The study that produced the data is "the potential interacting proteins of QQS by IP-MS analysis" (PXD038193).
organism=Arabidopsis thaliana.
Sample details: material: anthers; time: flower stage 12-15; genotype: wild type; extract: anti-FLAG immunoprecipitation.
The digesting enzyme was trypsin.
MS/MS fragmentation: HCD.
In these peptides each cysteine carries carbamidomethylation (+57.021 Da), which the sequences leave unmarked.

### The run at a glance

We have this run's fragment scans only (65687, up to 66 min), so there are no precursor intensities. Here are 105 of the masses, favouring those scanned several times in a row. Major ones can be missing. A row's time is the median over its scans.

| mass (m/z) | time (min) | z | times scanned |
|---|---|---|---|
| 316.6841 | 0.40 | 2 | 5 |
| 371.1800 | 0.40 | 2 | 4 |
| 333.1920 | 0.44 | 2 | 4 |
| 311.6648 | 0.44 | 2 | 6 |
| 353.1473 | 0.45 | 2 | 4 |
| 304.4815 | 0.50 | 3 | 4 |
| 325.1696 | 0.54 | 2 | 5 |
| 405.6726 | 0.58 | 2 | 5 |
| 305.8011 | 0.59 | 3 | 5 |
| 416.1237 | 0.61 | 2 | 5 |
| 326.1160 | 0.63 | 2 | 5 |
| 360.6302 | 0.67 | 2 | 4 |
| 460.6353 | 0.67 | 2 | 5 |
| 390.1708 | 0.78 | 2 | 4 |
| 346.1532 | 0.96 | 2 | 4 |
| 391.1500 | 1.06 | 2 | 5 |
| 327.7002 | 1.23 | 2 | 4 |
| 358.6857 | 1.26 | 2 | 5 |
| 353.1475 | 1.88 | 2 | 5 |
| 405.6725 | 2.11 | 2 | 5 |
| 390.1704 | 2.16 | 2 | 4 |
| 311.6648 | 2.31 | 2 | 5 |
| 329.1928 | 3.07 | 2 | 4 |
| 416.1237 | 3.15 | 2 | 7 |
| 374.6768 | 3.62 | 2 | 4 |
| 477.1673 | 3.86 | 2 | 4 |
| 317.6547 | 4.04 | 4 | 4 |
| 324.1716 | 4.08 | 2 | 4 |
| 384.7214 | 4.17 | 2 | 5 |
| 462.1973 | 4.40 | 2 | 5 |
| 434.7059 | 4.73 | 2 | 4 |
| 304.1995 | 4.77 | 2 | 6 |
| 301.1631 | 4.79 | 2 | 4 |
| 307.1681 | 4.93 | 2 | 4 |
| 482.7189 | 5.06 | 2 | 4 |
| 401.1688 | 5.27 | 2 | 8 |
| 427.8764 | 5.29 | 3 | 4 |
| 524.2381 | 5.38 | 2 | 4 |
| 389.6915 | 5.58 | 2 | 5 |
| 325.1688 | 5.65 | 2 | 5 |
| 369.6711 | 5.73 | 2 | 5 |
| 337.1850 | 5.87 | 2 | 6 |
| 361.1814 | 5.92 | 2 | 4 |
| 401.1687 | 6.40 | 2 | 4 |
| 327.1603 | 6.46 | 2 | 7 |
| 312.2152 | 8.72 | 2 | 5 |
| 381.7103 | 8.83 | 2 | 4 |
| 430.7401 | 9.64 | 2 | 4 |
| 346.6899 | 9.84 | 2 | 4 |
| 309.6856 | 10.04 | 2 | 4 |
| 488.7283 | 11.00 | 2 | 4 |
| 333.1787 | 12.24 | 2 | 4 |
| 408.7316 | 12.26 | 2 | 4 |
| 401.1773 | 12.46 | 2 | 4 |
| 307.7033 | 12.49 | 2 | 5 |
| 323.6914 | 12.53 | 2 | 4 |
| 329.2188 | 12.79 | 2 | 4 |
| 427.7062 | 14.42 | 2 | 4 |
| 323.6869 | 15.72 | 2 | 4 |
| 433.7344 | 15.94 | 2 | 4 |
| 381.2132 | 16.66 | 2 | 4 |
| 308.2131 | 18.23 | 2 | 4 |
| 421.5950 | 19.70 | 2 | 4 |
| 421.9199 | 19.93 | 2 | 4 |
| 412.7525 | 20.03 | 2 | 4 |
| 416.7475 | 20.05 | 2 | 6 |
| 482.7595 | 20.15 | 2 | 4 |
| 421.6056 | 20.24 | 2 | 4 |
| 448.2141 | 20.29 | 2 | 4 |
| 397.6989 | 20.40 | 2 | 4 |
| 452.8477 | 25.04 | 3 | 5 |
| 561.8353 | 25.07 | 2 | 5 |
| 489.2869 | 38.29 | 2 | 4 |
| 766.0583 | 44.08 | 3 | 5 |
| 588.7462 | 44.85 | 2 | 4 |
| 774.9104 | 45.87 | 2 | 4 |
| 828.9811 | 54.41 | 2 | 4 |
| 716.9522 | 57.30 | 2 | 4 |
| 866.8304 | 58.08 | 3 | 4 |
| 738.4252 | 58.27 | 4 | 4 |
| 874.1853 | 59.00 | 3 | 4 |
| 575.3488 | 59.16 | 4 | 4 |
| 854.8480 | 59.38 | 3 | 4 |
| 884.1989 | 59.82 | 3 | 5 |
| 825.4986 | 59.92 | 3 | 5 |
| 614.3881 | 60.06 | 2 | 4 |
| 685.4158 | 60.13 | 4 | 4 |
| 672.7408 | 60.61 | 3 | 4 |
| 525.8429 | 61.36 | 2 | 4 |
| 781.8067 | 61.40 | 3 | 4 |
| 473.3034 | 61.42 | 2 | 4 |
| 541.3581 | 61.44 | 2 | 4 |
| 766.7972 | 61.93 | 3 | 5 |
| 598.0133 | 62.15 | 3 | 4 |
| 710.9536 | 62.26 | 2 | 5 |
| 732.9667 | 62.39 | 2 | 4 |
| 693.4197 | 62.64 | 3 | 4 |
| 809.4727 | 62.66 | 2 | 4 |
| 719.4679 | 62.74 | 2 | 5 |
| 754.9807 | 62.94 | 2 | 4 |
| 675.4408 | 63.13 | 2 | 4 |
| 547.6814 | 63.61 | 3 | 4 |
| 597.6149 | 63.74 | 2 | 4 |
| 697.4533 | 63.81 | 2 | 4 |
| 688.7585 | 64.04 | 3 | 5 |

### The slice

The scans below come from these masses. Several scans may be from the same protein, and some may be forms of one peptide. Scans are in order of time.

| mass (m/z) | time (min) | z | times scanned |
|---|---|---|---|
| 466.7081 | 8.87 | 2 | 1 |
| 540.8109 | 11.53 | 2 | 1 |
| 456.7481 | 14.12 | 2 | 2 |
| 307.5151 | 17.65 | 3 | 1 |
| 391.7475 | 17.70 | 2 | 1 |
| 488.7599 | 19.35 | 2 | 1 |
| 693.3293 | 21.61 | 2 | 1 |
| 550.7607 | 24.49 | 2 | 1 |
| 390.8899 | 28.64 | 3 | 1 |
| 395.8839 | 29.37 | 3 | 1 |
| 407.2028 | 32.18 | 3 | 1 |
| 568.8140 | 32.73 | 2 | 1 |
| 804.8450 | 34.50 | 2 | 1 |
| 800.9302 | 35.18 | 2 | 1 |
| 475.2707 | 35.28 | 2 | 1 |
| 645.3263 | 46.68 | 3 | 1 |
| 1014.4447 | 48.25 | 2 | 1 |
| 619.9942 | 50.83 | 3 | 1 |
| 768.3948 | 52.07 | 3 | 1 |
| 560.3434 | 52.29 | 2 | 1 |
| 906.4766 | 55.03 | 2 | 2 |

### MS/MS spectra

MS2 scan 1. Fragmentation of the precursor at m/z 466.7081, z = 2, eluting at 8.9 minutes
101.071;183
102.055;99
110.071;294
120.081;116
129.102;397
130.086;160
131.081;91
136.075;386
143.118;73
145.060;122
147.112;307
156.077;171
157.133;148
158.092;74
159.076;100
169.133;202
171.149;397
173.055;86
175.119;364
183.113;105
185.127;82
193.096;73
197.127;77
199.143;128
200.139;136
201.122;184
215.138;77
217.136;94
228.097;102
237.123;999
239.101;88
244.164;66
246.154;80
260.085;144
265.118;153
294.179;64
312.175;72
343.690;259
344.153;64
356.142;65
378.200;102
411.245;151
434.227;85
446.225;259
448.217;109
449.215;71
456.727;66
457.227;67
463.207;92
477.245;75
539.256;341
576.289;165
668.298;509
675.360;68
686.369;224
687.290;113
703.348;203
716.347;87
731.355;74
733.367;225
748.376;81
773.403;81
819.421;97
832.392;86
Putative peptide: TYEGYGSR
Match confidence: very likely
Peak identities: {"E immonium": 102.055, "Y immonium": 136.075, "y1-NH3": 158.092, "y1": 175.119, "a2": 237.123, "b2": 265.118, "y5": 539.256, "y6": 668.298}

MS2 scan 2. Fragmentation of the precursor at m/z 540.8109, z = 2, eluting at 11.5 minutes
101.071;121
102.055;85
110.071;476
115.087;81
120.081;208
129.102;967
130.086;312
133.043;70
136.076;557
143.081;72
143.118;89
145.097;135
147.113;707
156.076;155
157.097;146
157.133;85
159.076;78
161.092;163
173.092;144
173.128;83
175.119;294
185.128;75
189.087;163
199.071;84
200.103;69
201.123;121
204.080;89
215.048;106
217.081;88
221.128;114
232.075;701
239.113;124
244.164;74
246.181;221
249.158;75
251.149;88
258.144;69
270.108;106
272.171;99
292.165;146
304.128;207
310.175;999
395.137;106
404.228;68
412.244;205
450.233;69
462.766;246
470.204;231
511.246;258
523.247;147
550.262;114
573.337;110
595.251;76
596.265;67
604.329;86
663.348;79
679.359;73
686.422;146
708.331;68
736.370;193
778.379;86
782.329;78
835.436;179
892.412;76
Putative peptide: GVTHLNNVVK
Match confidence: near certain
Peak identities: {"H immonium": 110.071, "a2": 129.102, "y1-NH3": 130.086, "y1": 147.113, "b2": 157.097, "y2": 246.181, "b3": 258.144, "y7²⁺": 412.244, "y8²⁺": 462.766, "y5": 573.337, "y6": 686.422, "b7": 736.370, "b8": 835.436}

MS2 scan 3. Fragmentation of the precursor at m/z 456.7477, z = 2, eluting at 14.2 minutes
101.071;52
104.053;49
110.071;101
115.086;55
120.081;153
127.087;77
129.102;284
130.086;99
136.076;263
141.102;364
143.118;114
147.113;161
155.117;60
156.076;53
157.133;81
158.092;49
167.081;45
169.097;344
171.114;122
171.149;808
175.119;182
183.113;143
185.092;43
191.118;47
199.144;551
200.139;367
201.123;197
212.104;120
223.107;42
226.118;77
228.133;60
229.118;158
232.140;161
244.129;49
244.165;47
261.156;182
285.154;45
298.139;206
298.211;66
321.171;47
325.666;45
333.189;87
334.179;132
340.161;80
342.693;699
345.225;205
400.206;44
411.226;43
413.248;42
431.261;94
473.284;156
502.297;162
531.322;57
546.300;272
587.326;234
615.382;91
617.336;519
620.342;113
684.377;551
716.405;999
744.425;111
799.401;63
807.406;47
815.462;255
Putative peptide: IDPNQIGR
Match confidence: near certain
Peak identities: {"Q immonium": 101.071, "y1-NH3": 158.092, "y1": 175.119, "a2": 201.123, "b2": 229.118, "y2": 232.140, "y6-NH3²⁺": 334.179, "internal PNQ": 340.161, "y6²⁺": 342.693, "y3": 345.225, "y7²⁺": 400.206, "y4": 473.284, "y5": 587.326, "y6": 684.377, "y7": 799.401}

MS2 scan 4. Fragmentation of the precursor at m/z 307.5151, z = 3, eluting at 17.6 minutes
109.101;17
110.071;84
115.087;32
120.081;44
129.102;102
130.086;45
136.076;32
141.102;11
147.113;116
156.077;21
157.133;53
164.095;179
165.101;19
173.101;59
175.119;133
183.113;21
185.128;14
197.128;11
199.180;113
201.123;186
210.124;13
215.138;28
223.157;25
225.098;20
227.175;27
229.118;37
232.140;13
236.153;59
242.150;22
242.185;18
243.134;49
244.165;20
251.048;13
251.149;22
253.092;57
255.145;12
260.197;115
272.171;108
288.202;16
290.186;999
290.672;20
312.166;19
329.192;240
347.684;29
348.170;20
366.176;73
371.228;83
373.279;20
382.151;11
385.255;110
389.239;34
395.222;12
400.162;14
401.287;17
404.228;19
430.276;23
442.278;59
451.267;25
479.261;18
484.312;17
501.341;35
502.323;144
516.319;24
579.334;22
Putative peptide: ILDHIPGR
Match confidence: near certain
Peak identities: {"H immonium": 110.071, "y3²⁺": 165.101, "y1": 175.119, "a2": 199.180, "b2": 227.175, "y2": 232.140, "y3-NH3": 312.166, "y3": 329.192, "y6²⁺": 347.684, "y7-H2O²⁺": 395.222, "y7²⁺": 404.228, "y4": 442.278, "a4": 451.267, "b4": 479.261, "y5": 579.334}

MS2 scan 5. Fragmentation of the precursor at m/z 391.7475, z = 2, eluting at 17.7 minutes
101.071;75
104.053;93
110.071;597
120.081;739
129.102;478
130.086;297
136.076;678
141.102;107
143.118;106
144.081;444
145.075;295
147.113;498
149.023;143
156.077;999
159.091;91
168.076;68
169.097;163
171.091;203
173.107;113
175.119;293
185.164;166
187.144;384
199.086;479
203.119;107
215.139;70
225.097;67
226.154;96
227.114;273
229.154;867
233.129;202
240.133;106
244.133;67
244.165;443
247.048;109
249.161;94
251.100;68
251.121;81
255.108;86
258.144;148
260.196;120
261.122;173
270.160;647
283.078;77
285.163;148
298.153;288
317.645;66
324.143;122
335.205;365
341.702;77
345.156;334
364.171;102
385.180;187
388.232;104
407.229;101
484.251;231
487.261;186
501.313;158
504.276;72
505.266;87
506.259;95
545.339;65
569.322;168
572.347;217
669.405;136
Putative peptide: IPAIVNR
Match confidence: likely
Other contenders: LPAPKTR [long shot]
Peak identities for the first candidate: {"y1": 175.119, "y6²⁺": 335.205, "y3": 388.232, "y4": 501.313, "y5": 572.347, "y6": 669.405}

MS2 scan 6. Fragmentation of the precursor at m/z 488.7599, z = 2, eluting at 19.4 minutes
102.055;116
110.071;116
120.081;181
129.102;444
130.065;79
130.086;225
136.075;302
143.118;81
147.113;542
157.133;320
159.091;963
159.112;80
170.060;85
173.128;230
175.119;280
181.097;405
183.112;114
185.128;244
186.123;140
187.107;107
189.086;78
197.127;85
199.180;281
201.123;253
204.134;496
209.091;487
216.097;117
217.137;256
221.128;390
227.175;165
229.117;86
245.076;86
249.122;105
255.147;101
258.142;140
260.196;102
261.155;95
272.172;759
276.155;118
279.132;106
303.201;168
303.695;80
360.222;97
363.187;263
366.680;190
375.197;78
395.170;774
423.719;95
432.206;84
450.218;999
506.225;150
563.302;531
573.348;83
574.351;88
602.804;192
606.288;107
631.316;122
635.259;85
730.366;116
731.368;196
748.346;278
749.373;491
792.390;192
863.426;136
Putative peptide: IASVMDVGGK
Match confidence: near certain
Peak identities: {"y1-H2O": 129.102, "y1-NH3": 130.086, "y1": 147.113, "a2": 157.133, "b2": 185.128, "y2-H2O": 186.123, "y2-NH3": 187.107, "y2": 204.134, "y3": 261.155, "y4": 360.222, "y6": 606.288, "y8": 792.390, "y9": 863.426}

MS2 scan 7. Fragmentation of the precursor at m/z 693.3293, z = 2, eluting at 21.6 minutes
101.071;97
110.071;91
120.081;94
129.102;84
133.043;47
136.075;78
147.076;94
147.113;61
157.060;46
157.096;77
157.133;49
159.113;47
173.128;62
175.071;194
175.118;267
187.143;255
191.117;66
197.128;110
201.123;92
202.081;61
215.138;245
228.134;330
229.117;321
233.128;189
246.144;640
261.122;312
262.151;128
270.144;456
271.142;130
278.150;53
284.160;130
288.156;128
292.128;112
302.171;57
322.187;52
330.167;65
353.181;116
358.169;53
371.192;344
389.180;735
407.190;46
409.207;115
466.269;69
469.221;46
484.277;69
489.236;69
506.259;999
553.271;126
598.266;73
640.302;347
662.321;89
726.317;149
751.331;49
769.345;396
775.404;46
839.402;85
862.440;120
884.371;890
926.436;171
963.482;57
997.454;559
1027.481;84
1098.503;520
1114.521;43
Putative peptide: SSLTLDESYQSR
Match confidence: near certain
Peak identities: {"Q immonium": 101.071, "Y immonium": 136.075, "a2": 147.076, "b2-H2O": 157.060, "b2": 175.071, "y1": 175.118, "y2": 262.151, "b3-H2O": 270.144, "internal SLT-H2O": 284.160, "b3": 288.156, "internal SLT": 302.171, "internal TLD": 330.167, "b4-H2O": 371.192, "b5-H2O": 484.277, "y4": 553.271, "y5": 640.302, "y6-H2O": 751.331, "y6": 769.345, "y7": 884.371, "y8": 997.454, "y9": 1098.503}

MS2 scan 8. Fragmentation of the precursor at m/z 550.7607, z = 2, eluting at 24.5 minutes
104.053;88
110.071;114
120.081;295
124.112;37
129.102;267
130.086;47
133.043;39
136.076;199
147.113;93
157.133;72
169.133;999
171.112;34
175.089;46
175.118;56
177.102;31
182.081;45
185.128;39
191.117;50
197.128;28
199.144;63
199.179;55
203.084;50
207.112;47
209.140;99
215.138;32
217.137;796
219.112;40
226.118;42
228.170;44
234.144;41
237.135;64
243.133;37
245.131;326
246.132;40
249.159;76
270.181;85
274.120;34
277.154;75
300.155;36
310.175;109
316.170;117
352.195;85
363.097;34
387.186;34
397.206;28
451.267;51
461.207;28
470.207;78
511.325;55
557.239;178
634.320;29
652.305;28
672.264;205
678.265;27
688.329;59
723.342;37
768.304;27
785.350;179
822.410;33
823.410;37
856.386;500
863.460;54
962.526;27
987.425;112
Putative peptide: LMALDSCYK
Match confidence: near certain
Peak identities: {"M immonium": 104.053, "y1-H2O": 129.102, "y1-NH3": 130.086, "C(cam) immonium": 133.043, "Y immonium": 136.076, "y1": 147.113, "internal AL-CO": 157.133, "internal MA-CO": 175.089, "internal AL": 185.128, "internal MA": 203.084, "a2": 217.137, "b2": 245.131, "internal ALD": 300.155, "y2": 310.175, "b3": 316.170, "internal DSC": 363.097, "internal ALDS": 387.186, "y3": 470.207, "y4": 557.239, "y5": 672.264, "y6": 785.350, "y7": 856.386, "y8": 987.425}

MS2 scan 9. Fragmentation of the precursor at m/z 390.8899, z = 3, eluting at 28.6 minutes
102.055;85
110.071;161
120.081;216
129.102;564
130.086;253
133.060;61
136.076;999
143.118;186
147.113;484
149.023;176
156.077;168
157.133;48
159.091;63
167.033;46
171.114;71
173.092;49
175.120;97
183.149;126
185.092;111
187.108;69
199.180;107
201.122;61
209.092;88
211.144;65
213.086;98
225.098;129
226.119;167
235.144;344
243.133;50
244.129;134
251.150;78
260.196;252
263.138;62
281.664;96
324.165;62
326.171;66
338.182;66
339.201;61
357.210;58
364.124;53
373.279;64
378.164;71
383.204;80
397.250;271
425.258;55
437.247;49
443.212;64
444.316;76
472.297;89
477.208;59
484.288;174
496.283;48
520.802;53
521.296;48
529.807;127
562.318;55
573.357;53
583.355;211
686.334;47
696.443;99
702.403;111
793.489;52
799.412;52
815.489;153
Putative peptide: YVDPLVSHLK
Match confidence: near certain
Peak identities: {"H immonium": 110.071, "y1-H2O": 129.102, "y1-NH3": 130.086, "Y immonium": 136.076, "y1": 147.113, "internal PL-CO": 183.149, "internal DP-CO": 185.092, "internal VS": 187.108, "internal PL": 211.144, "internal DP": 213.086, "internal SH": 225.098, "a2": 235.144, "internal HL": 251.150, "y2": 260.196, "b2": 263.138, "internal VSH": 324.165, "internal DPL": 326.171, "internal SHL": 338.182, "b3": 378.164, "y3": 397.250, "internal LVSH": 437.247, "y4": 484.288, "y5": 583.355, "y6": 696.443, "y7": 793.489}
Probable co-eluting peptide: LDKLEEAIIK (3+), giving b3 357.210, y3 373.279, y4 444.316, y5 573.357, y6 702.403, y7 815.489

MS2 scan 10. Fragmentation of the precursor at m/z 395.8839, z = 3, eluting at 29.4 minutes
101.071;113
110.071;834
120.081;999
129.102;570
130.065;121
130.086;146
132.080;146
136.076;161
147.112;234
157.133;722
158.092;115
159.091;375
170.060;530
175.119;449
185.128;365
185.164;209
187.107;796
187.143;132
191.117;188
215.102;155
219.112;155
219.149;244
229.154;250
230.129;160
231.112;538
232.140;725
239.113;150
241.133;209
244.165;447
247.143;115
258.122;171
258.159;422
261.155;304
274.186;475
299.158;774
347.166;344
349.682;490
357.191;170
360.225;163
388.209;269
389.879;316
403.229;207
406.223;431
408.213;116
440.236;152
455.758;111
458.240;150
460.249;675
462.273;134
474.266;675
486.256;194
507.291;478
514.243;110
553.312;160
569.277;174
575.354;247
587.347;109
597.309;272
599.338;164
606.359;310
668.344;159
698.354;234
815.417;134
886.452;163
Putative peptide: VSLAFFYNPK
Match confidence: near certain
Peak identities: {"F immonium": 120.081, "y1-H2O": 129.102, "y1-NH3": 130.086, "Y immonium": 136.076, "y1": 147.112, "b2": 187.107, "y2": 244.165, "precursor-H2O³⁺": 389.879, "y6²⁺": 408.213, "y5": 668.344, "y6": 815.417, "y7": 886.452}

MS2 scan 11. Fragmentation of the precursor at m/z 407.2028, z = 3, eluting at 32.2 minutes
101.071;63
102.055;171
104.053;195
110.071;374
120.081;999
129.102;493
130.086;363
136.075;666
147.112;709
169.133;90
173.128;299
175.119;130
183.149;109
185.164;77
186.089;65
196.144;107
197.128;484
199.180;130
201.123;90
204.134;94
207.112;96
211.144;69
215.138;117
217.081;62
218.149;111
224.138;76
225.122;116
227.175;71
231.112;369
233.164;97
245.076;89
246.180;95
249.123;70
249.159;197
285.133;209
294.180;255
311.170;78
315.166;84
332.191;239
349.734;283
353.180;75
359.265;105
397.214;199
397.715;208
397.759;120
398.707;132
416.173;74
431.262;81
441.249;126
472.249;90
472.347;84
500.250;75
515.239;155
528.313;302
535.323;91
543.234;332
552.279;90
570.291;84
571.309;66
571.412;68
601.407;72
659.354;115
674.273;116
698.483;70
Putative peptide: EFFHMPVNAK
Match confidence: near certain
Peak identities: {"a1": 102.055, "M immonium": 104.053, "H immonium": 110.071, "F immonium": 120.081, "y1-H2O": 129.102, "y1-NH3": 130.086, "y1": 147.112, "internal PV-CO": 169.133, "internal PV": 197.128, "y2-NH3": 201.123, "y2": 218.149, "a2": 249.123, "internal FH": 285.133, "internal PVN": 311.170, "y3-NH3": 315.166, "y3": 332.191, "y7²⁺": 398.707, "internal FHM": 416.173, "y4": 431.262, "y5": 528.313, "b4-H2O": 543.234, "y6": 659.354, "b5-H2O": 674.273}

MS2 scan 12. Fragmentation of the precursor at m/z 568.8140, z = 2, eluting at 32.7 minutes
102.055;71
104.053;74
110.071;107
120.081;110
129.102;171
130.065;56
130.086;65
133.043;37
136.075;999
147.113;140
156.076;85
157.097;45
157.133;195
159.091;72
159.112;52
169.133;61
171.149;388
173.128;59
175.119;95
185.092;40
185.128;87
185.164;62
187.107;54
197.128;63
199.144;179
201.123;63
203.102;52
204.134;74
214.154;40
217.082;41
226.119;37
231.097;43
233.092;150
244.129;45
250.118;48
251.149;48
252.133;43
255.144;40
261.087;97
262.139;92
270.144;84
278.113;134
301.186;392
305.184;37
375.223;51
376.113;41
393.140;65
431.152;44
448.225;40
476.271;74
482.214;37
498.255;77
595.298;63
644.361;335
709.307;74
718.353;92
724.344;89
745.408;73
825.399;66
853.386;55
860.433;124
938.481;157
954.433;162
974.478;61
Putative peptide: VVLDEYLASK
Match confidence: very likely
Peak identities: {"E immonium": 102.055, "y1-H2O": 129.102, "y1-NH3": 130.086, "Y immonium": 136.075, "y1": 147.113, "a2": 171.149, "b2": 199.144, "y3": 305.184, "y7": 825.399, "y8": 938.481}
Probable co-eluting peptide: AITEELCFR (2+), giving y1 175.119, b2 185.128, y3 482.214, y4 595.298, y5 724.344, y6 853.386, y7 954.433

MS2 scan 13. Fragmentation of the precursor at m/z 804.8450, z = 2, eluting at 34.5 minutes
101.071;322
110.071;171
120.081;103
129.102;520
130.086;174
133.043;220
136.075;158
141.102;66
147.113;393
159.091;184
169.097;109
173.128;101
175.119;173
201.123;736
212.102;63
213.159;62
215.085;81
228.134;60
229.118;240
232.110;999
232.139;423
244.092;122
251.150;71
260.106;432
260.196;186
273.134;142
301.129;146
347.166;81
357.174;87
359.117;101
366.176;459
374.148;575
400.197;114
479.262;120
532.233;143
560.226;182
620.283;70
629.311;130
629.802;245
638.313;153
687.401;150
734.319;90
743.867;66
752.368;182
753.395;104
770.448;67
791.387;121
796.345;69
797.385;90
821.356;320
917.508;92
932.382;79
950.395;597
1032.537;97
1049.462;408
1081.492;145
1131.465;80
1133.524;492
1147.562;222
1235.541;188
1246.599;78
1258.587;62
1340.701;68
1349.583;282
Putative peptide: CVNWVESNSWDGR
Match confidence: near certain
Peak identities: {"a1": 133.043, "W immonium": 159.091, "y1": 175.119, "internal VE-CO": 201.123, "internal VE": 229.118, "a2": 232.110, "y2": 232.139, "b2": 260.106, "internal NW-CO": 273.134, "internal NW": 301.129, "y3": 347.166, "b3": 374.148, "internal VNW": 400.197, "a4": 532.233, "b4": 560.226, "y5": 620.283, "y6": 734.319, "y7": 821.356, "y8-H2O": 932.382, "y8": 950.395, "y9": 1049.462, "y10": 1235.541, "y11": 1349.583}

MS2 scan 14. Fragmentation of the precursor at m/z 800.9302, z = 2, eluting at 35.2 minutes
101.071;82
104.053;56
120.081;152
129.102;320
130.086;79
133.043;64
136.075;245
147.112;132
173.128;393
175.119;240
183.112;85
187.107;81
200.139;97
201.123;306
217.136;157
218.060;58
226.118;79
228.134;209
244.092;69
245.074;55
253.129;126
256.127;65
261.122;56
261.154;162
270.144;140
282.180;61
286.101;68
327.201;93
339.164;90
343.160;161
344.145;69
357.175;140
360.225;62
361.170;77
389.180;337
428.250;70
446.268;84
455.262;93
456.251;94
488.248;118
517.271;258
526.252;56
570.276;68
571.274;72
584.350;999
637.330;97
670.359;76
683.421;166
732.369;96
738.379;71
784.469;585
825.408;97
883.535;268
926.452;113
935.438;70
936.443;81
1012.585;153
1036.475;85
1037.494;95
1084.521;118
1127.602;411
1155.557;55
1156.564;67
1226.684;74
Putative peptide: ISSSVDEVTVPGALAR
Match confidence: near certain
Peak identities: {"a2": 173.128, "y1": 175.119, "b2-H2O": 183.112, "internal SV": 187.107, "b2": 201.123, "internal PGA": 226.118, "internal DE": 245.074, "b3-H2O": 270.144, "internal VDE": 344.145, "b4-H2O": 357.175, "internal SSSV": 361.170, "b5-H2O": 456.251, "b6-H2O": 571.274, "y6": 584.350, "y7": 683.421, "y8": 784.469, "y9": 883.535, "y10": 1012.585, "y11": 1127.602, "y12": 1226.684}

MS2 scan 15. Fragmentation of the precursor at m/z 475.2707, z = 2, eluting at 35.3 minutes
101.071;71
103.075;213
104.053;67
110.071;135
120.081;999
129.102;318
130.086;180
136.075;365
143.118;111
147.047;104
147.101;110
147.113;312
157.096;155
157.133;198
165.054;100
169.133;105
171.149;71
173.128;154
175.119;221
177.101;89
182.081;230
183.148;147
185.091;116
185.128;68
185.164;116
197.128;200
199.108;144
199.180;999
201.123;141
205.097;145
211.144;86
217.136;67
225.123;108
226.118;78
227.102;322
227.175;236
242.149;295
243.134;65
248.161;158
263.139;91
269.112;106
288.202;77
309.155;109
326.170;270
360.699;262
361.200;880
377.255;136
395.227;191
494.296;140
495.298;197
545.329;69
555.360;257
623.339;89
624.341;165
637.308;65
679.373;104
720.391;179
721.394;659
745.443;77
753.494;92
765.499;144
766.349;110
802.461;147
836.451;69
Putative peptide: FGSLEGLVK
Match confidence: likely
Peak identities: {"F immonium": 120.081, "y1-H2O": 129.102, "y1-NH3": 130.086, "y1": 147.113, "a2": 177.101, "b2": 205.097, "y5": 545.329, "y7": 745.443, "y8": 802.461}

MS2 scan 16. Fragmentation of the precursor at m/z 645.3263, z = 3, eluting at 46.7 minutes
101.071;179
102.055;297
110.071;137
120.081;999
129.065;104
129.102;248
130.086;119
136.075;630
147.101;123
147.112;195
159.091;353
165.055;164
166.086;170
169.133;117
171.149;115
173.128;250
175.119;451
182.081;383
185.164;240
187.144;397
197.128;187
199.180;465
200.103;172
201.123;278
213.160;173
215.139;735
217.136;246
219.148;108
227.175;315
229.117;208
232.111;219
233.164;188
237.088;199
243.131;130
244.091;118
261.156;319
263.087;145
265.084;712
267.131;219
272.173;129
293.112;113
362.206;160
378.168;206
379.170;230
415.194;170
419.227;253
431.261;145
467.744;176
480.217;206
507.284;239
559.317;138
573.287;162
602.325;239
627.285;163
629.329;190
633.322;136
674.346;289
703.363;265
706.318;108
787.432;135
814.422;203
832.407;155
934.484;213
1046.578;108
Putative peptide: VTNYNNALEQLDQAVNK
Match confidence: near certain
Peak identities: {"Q immonium": 101.071, "E immonium": 102.055, "y1-H2O": 129.102, "y1-NH3": 130.086, "Y immonium": 136.075, "y1": 147.112, "a2": 173.128, "b2": 201.123, "y2": 261.156, "y4": 431.261, "y5": 559.317, "y6": 674.346, "b6": 706.318, "y7": 787.432}

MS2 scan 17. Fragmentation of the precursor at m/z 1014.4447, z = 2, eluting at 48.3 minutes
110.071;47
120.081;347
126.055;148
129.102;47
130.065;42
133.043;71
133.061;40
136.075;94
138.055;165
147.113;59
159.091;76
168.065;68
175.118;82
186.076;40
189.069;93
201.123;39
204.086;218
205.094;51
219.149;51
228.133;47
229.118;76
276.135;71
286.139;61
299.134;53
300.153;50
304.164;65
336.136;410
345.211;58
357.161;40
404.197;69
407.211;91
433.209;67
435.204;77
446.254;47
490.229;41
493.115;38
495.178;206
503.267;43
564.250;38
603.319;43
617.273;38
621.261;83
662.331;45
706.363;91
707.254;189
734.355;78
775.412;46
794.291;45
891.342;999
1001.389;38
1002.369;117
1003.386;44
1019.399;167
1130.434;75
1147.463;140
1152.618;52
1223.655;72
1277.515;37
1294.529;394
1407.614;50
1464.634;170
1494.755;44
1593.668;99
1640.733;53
Putative peptide: MGFVEGIFQQPSPDCCR
Match confidence: near certain
Peak identities: {"F immonium": 120.081, "C(cam) immonium": 133.043, "y1": 175.118, "b2": 189.069, "internal VE-CO": 201.123, "internal VE": 229.118, "internal FQ": 276.135, "internal VEG": 286.139, "internal EGI": 300.153, "internal GFV": 304.164, "b3": 336.136, "a4": 407.211, "internal GFVE": 433.209, "b4": 435.204, "y3": 495.178, "b5": 564.250, "b6": 621.261, "y5": 707.254, "b7": 734.355, "y6": 794.291, "y7": 891.342, "y8-H2O": 1001.389, "y8-NH3": 1002.369, "y8": 1019.399, "y9-NH3": 1130.434, "y9": 1147.463, "y10-NH3": 1277.515, "y10": 1294.529, "y11": 1407.614, "y12": 1464.634, "y13": 1593.668}

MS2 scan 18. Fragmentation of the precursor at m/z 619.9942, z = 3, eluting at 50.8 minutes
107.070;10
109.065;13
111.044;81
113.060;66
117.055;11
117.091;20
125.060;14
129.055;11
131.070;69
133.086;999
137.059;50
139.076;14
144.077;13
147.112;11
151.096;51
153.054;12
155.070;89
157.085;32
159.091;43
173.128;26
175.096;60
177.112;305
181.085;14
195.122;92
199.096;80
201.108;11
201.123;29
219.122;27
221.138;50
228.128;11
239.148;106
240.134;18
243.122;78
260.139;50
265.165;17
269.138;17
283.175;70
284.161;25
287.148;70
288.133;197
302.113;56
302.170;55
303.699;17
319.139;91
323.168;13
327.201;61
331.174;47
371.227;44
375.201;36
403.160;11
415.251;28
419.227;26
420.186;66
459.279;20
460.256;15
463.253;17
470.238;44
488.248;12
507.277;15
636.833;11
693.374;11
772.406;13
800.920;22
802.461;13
Putative peptide: GSLGSAIDAHFGSLEGLVK
Match confidence: very likely
Peak identities: {"y1": 147.112, "b3-H2O": 240.134, "y12²⁺": 636.833, "y13²⁺": 693.374, "y15²⁺": 772.406, "y16²⁺": 800.920, "y8": 802.461}

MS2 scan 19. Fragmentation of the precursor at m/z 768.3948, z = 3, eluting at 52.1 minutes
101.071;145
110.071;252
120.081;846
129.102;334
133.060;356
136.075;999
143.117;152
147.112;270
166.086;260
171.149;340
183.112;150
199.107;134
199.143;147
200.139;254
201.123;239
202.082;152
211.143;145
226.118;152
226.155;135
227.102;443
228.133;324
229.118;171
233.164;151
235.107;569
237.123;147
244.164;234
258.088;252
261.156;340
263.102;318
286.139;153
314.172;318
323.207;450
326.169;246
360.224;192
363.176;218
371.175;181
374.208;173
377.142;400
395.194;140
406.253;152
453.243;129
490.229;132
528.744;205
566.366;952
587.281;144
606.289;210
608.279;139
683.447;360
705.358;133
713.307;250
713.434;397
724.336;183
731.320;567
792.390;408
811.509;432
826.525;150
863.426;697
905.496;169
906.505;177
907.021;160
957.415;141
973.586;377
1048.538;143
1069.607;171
Relative to scan 6, this peptide measures about 1326.66 Da heavier. Recurring here: scan 6's y1, y3, y4, y6, y8 and y9.
Putative peptide: LNDNKPPFSISNIASVMDVGGK
Match confidence: very likely
Peak identities: {"F immonium": 120.081, "y1-H2O": 129.102, "y1": 147.112, "a2": 200.139, "b2": 228.133, "y3": 261.156, "internal KPP": 323.207, "y4": 360.224, "y6": 606.289, "y7": 705.358, "y8": 792.390, "y9": 863.426}

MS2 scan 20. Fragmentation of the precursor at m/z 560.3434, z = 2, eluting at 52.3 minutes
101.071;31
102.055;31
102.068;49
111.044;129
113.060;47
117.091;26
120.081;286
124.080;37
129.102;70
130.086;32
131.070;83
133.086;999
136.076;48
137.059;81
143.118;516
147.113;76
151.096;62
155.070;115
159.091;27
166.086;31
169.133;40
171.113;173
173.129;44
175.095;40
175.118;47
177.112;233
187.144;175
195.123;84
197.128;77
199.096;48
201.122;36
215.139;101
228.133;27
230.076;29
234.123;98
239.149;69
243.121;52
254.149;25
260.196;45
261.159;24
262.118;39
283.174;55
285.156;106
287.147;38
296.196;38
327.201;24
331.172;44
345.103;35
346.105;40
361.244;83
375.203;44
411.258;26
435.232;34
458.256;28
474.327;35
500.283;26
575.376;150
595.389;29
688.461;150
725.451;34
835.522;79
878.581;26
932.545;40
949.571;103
Putative peptide: GLNFLTLTLK
Match confidence: near certain
Peak identities: {"F immonium": 120.081, "y1-H2O": 129.102, "y1-NH3": 130.086, "a2": 143.118, "y1": 147.113, "b2": 171.113, "y2": 260.196, "b3": 285.156, "y3": 361.244, "internal LNF": 375.203, "y4": 474.327, "y5": 575.376, "y6": 688.461, "y7": 835.522, "y8-NH3": 932.545, "y8": 949.571}

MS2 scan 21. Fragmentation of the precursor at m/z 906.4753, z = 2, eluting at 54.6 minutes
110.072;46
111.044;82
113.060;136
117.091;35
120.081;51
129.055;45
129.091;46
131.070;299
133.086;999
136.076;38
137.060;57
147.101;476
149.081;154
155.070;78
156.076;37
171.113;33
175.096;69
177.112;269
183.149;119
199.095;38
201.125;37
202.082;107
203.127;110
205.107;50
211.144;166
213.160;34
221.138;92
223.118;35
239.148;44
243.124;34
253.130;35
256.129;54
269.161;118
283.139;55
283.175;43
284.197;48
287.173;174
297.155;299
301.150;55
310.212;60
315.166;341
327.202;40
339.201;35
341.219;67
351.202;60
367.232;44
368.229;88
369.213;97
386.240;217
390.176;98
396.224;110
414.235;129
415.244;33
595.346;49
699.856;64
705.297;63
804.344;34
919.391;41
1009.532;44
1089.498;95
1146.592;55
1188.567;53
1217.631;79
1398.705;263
Putative peptide: GGSLVPLVGIDVWEHAY
Match confidence: near certain
Peak identities: {"H immonium": 110.072, "Y immonium": 136.076, "b3": 202.082, "a4": 287.173, "b4-H2O": 297.155, "internal LVP": 310.212, "b4": 315.166, "internal PLVG": 367.232, "a5": 386.240, "y3": 390.176, "b5-H2O": 396.224, "b5": 414.235, "internal PLVGID": 595.346, "y12²⁺": 699.856, "y5": 705.297, "y7": 919.391, "y9": 1089.498, "y10": 1188.567, "y12": 1398.705}

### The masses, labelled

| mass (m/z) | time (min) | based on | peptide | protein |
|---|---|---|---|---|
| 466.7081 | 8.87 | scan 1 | TYEGYGSR | JOX2 (or a close relative) |
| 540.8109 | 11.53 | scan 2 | GVTHLNNVVK | ATA7 |
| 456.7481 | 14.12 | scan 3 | IDPNQIGR | HMGS |
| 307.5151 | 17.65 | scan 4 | ILDHIPGR | ALAAT2 |
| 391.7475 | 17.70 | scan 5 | IPAIVNR (uncertain) | ALAAT2, if the peptide is right |
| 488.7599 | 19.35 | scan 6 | IASVMDVGGK | HMGS |
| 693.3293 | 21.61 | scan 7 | SSLTLDESYQSR | HMGS |
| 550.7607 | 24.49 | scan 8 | LMALDSCYK | HMGS |
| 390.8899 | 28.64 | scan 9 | YVDPLVSHLK | SPT6 |
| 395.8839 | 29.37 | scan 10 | VSLAFFYNPK | JOX2 (or a close relative) |
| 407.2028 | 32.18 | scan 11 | EFFHMPVNAK | JOX2 |
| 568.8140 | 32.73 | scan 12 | VVLDEYLASK | SPT6 |
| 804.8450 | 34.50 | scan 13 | CVNWVESNSWDGR | HMGS |
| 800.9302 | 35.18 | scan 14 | ISSSVDEVTVPGALAR | MAP65-1 |
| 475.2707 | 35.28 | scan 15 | FGSLEGLVK (uncertain) | MSD1, if the peptide is right |
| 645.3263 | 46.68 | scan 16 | VTNYNNALEQLDQAVNK | MSD1 |
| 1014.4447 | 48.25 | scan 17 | MGFVEGIFQQPSPDCCR | ATA7 |
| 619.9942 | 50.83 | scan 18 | GSLGSAIDAHFGSLEGLVK | MSD1 |
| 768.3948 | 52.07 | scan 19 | LNDNKPPFSISNIASVMDVGGK | HMGS |
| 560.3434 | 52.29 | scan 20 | GLNFLTLTLK | SPT6 |
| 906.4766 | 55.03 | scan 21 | GGSLVPLVGIDVWEHAY | MSD1 |

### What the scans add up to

- Scans 1, 10 and 11: 3 peptides of Jasmonate-induced oxygenase 2 (JOX2, Q9FFF6). These scans cover residues 116-125, 134-141 and 312-321 of its 371 residues. 2 of the peptides could also come from a close relative.
- Scans 2 and 17: 2 peptides of Protein ARABIDOPSIS THALIANA ANTHER 7 (ATA7, F4JL89). These scans cover residues 40-66 of its 140 residues.
- Scans 3, 6, 7, 8, 13 and 19: 6 peptides of Hydroxymethylglutaryl-CoA synthase (HMGS, P54873). These scans cover residues 70-77, 127-139, 214-222, 285-296 and 370-391 of its 461 residues.
- Scans 9, 12 and 20: 3 peptides of Transcription elongation factor SPT6 homolog (SPT6, A8MS85). These scans cover residues 1044-1053, 1256-1265 and 1313-1322 of its 1647 residues.
- Scans 16, 18 and 21: 3 peptides of Superoxide dismutase [Mn] 1, mitochondrial (MSD1, O81235). These scans cover residues 64-80, 123-141 and 182-198 of its 231 residues. Scan 15 may belong here too.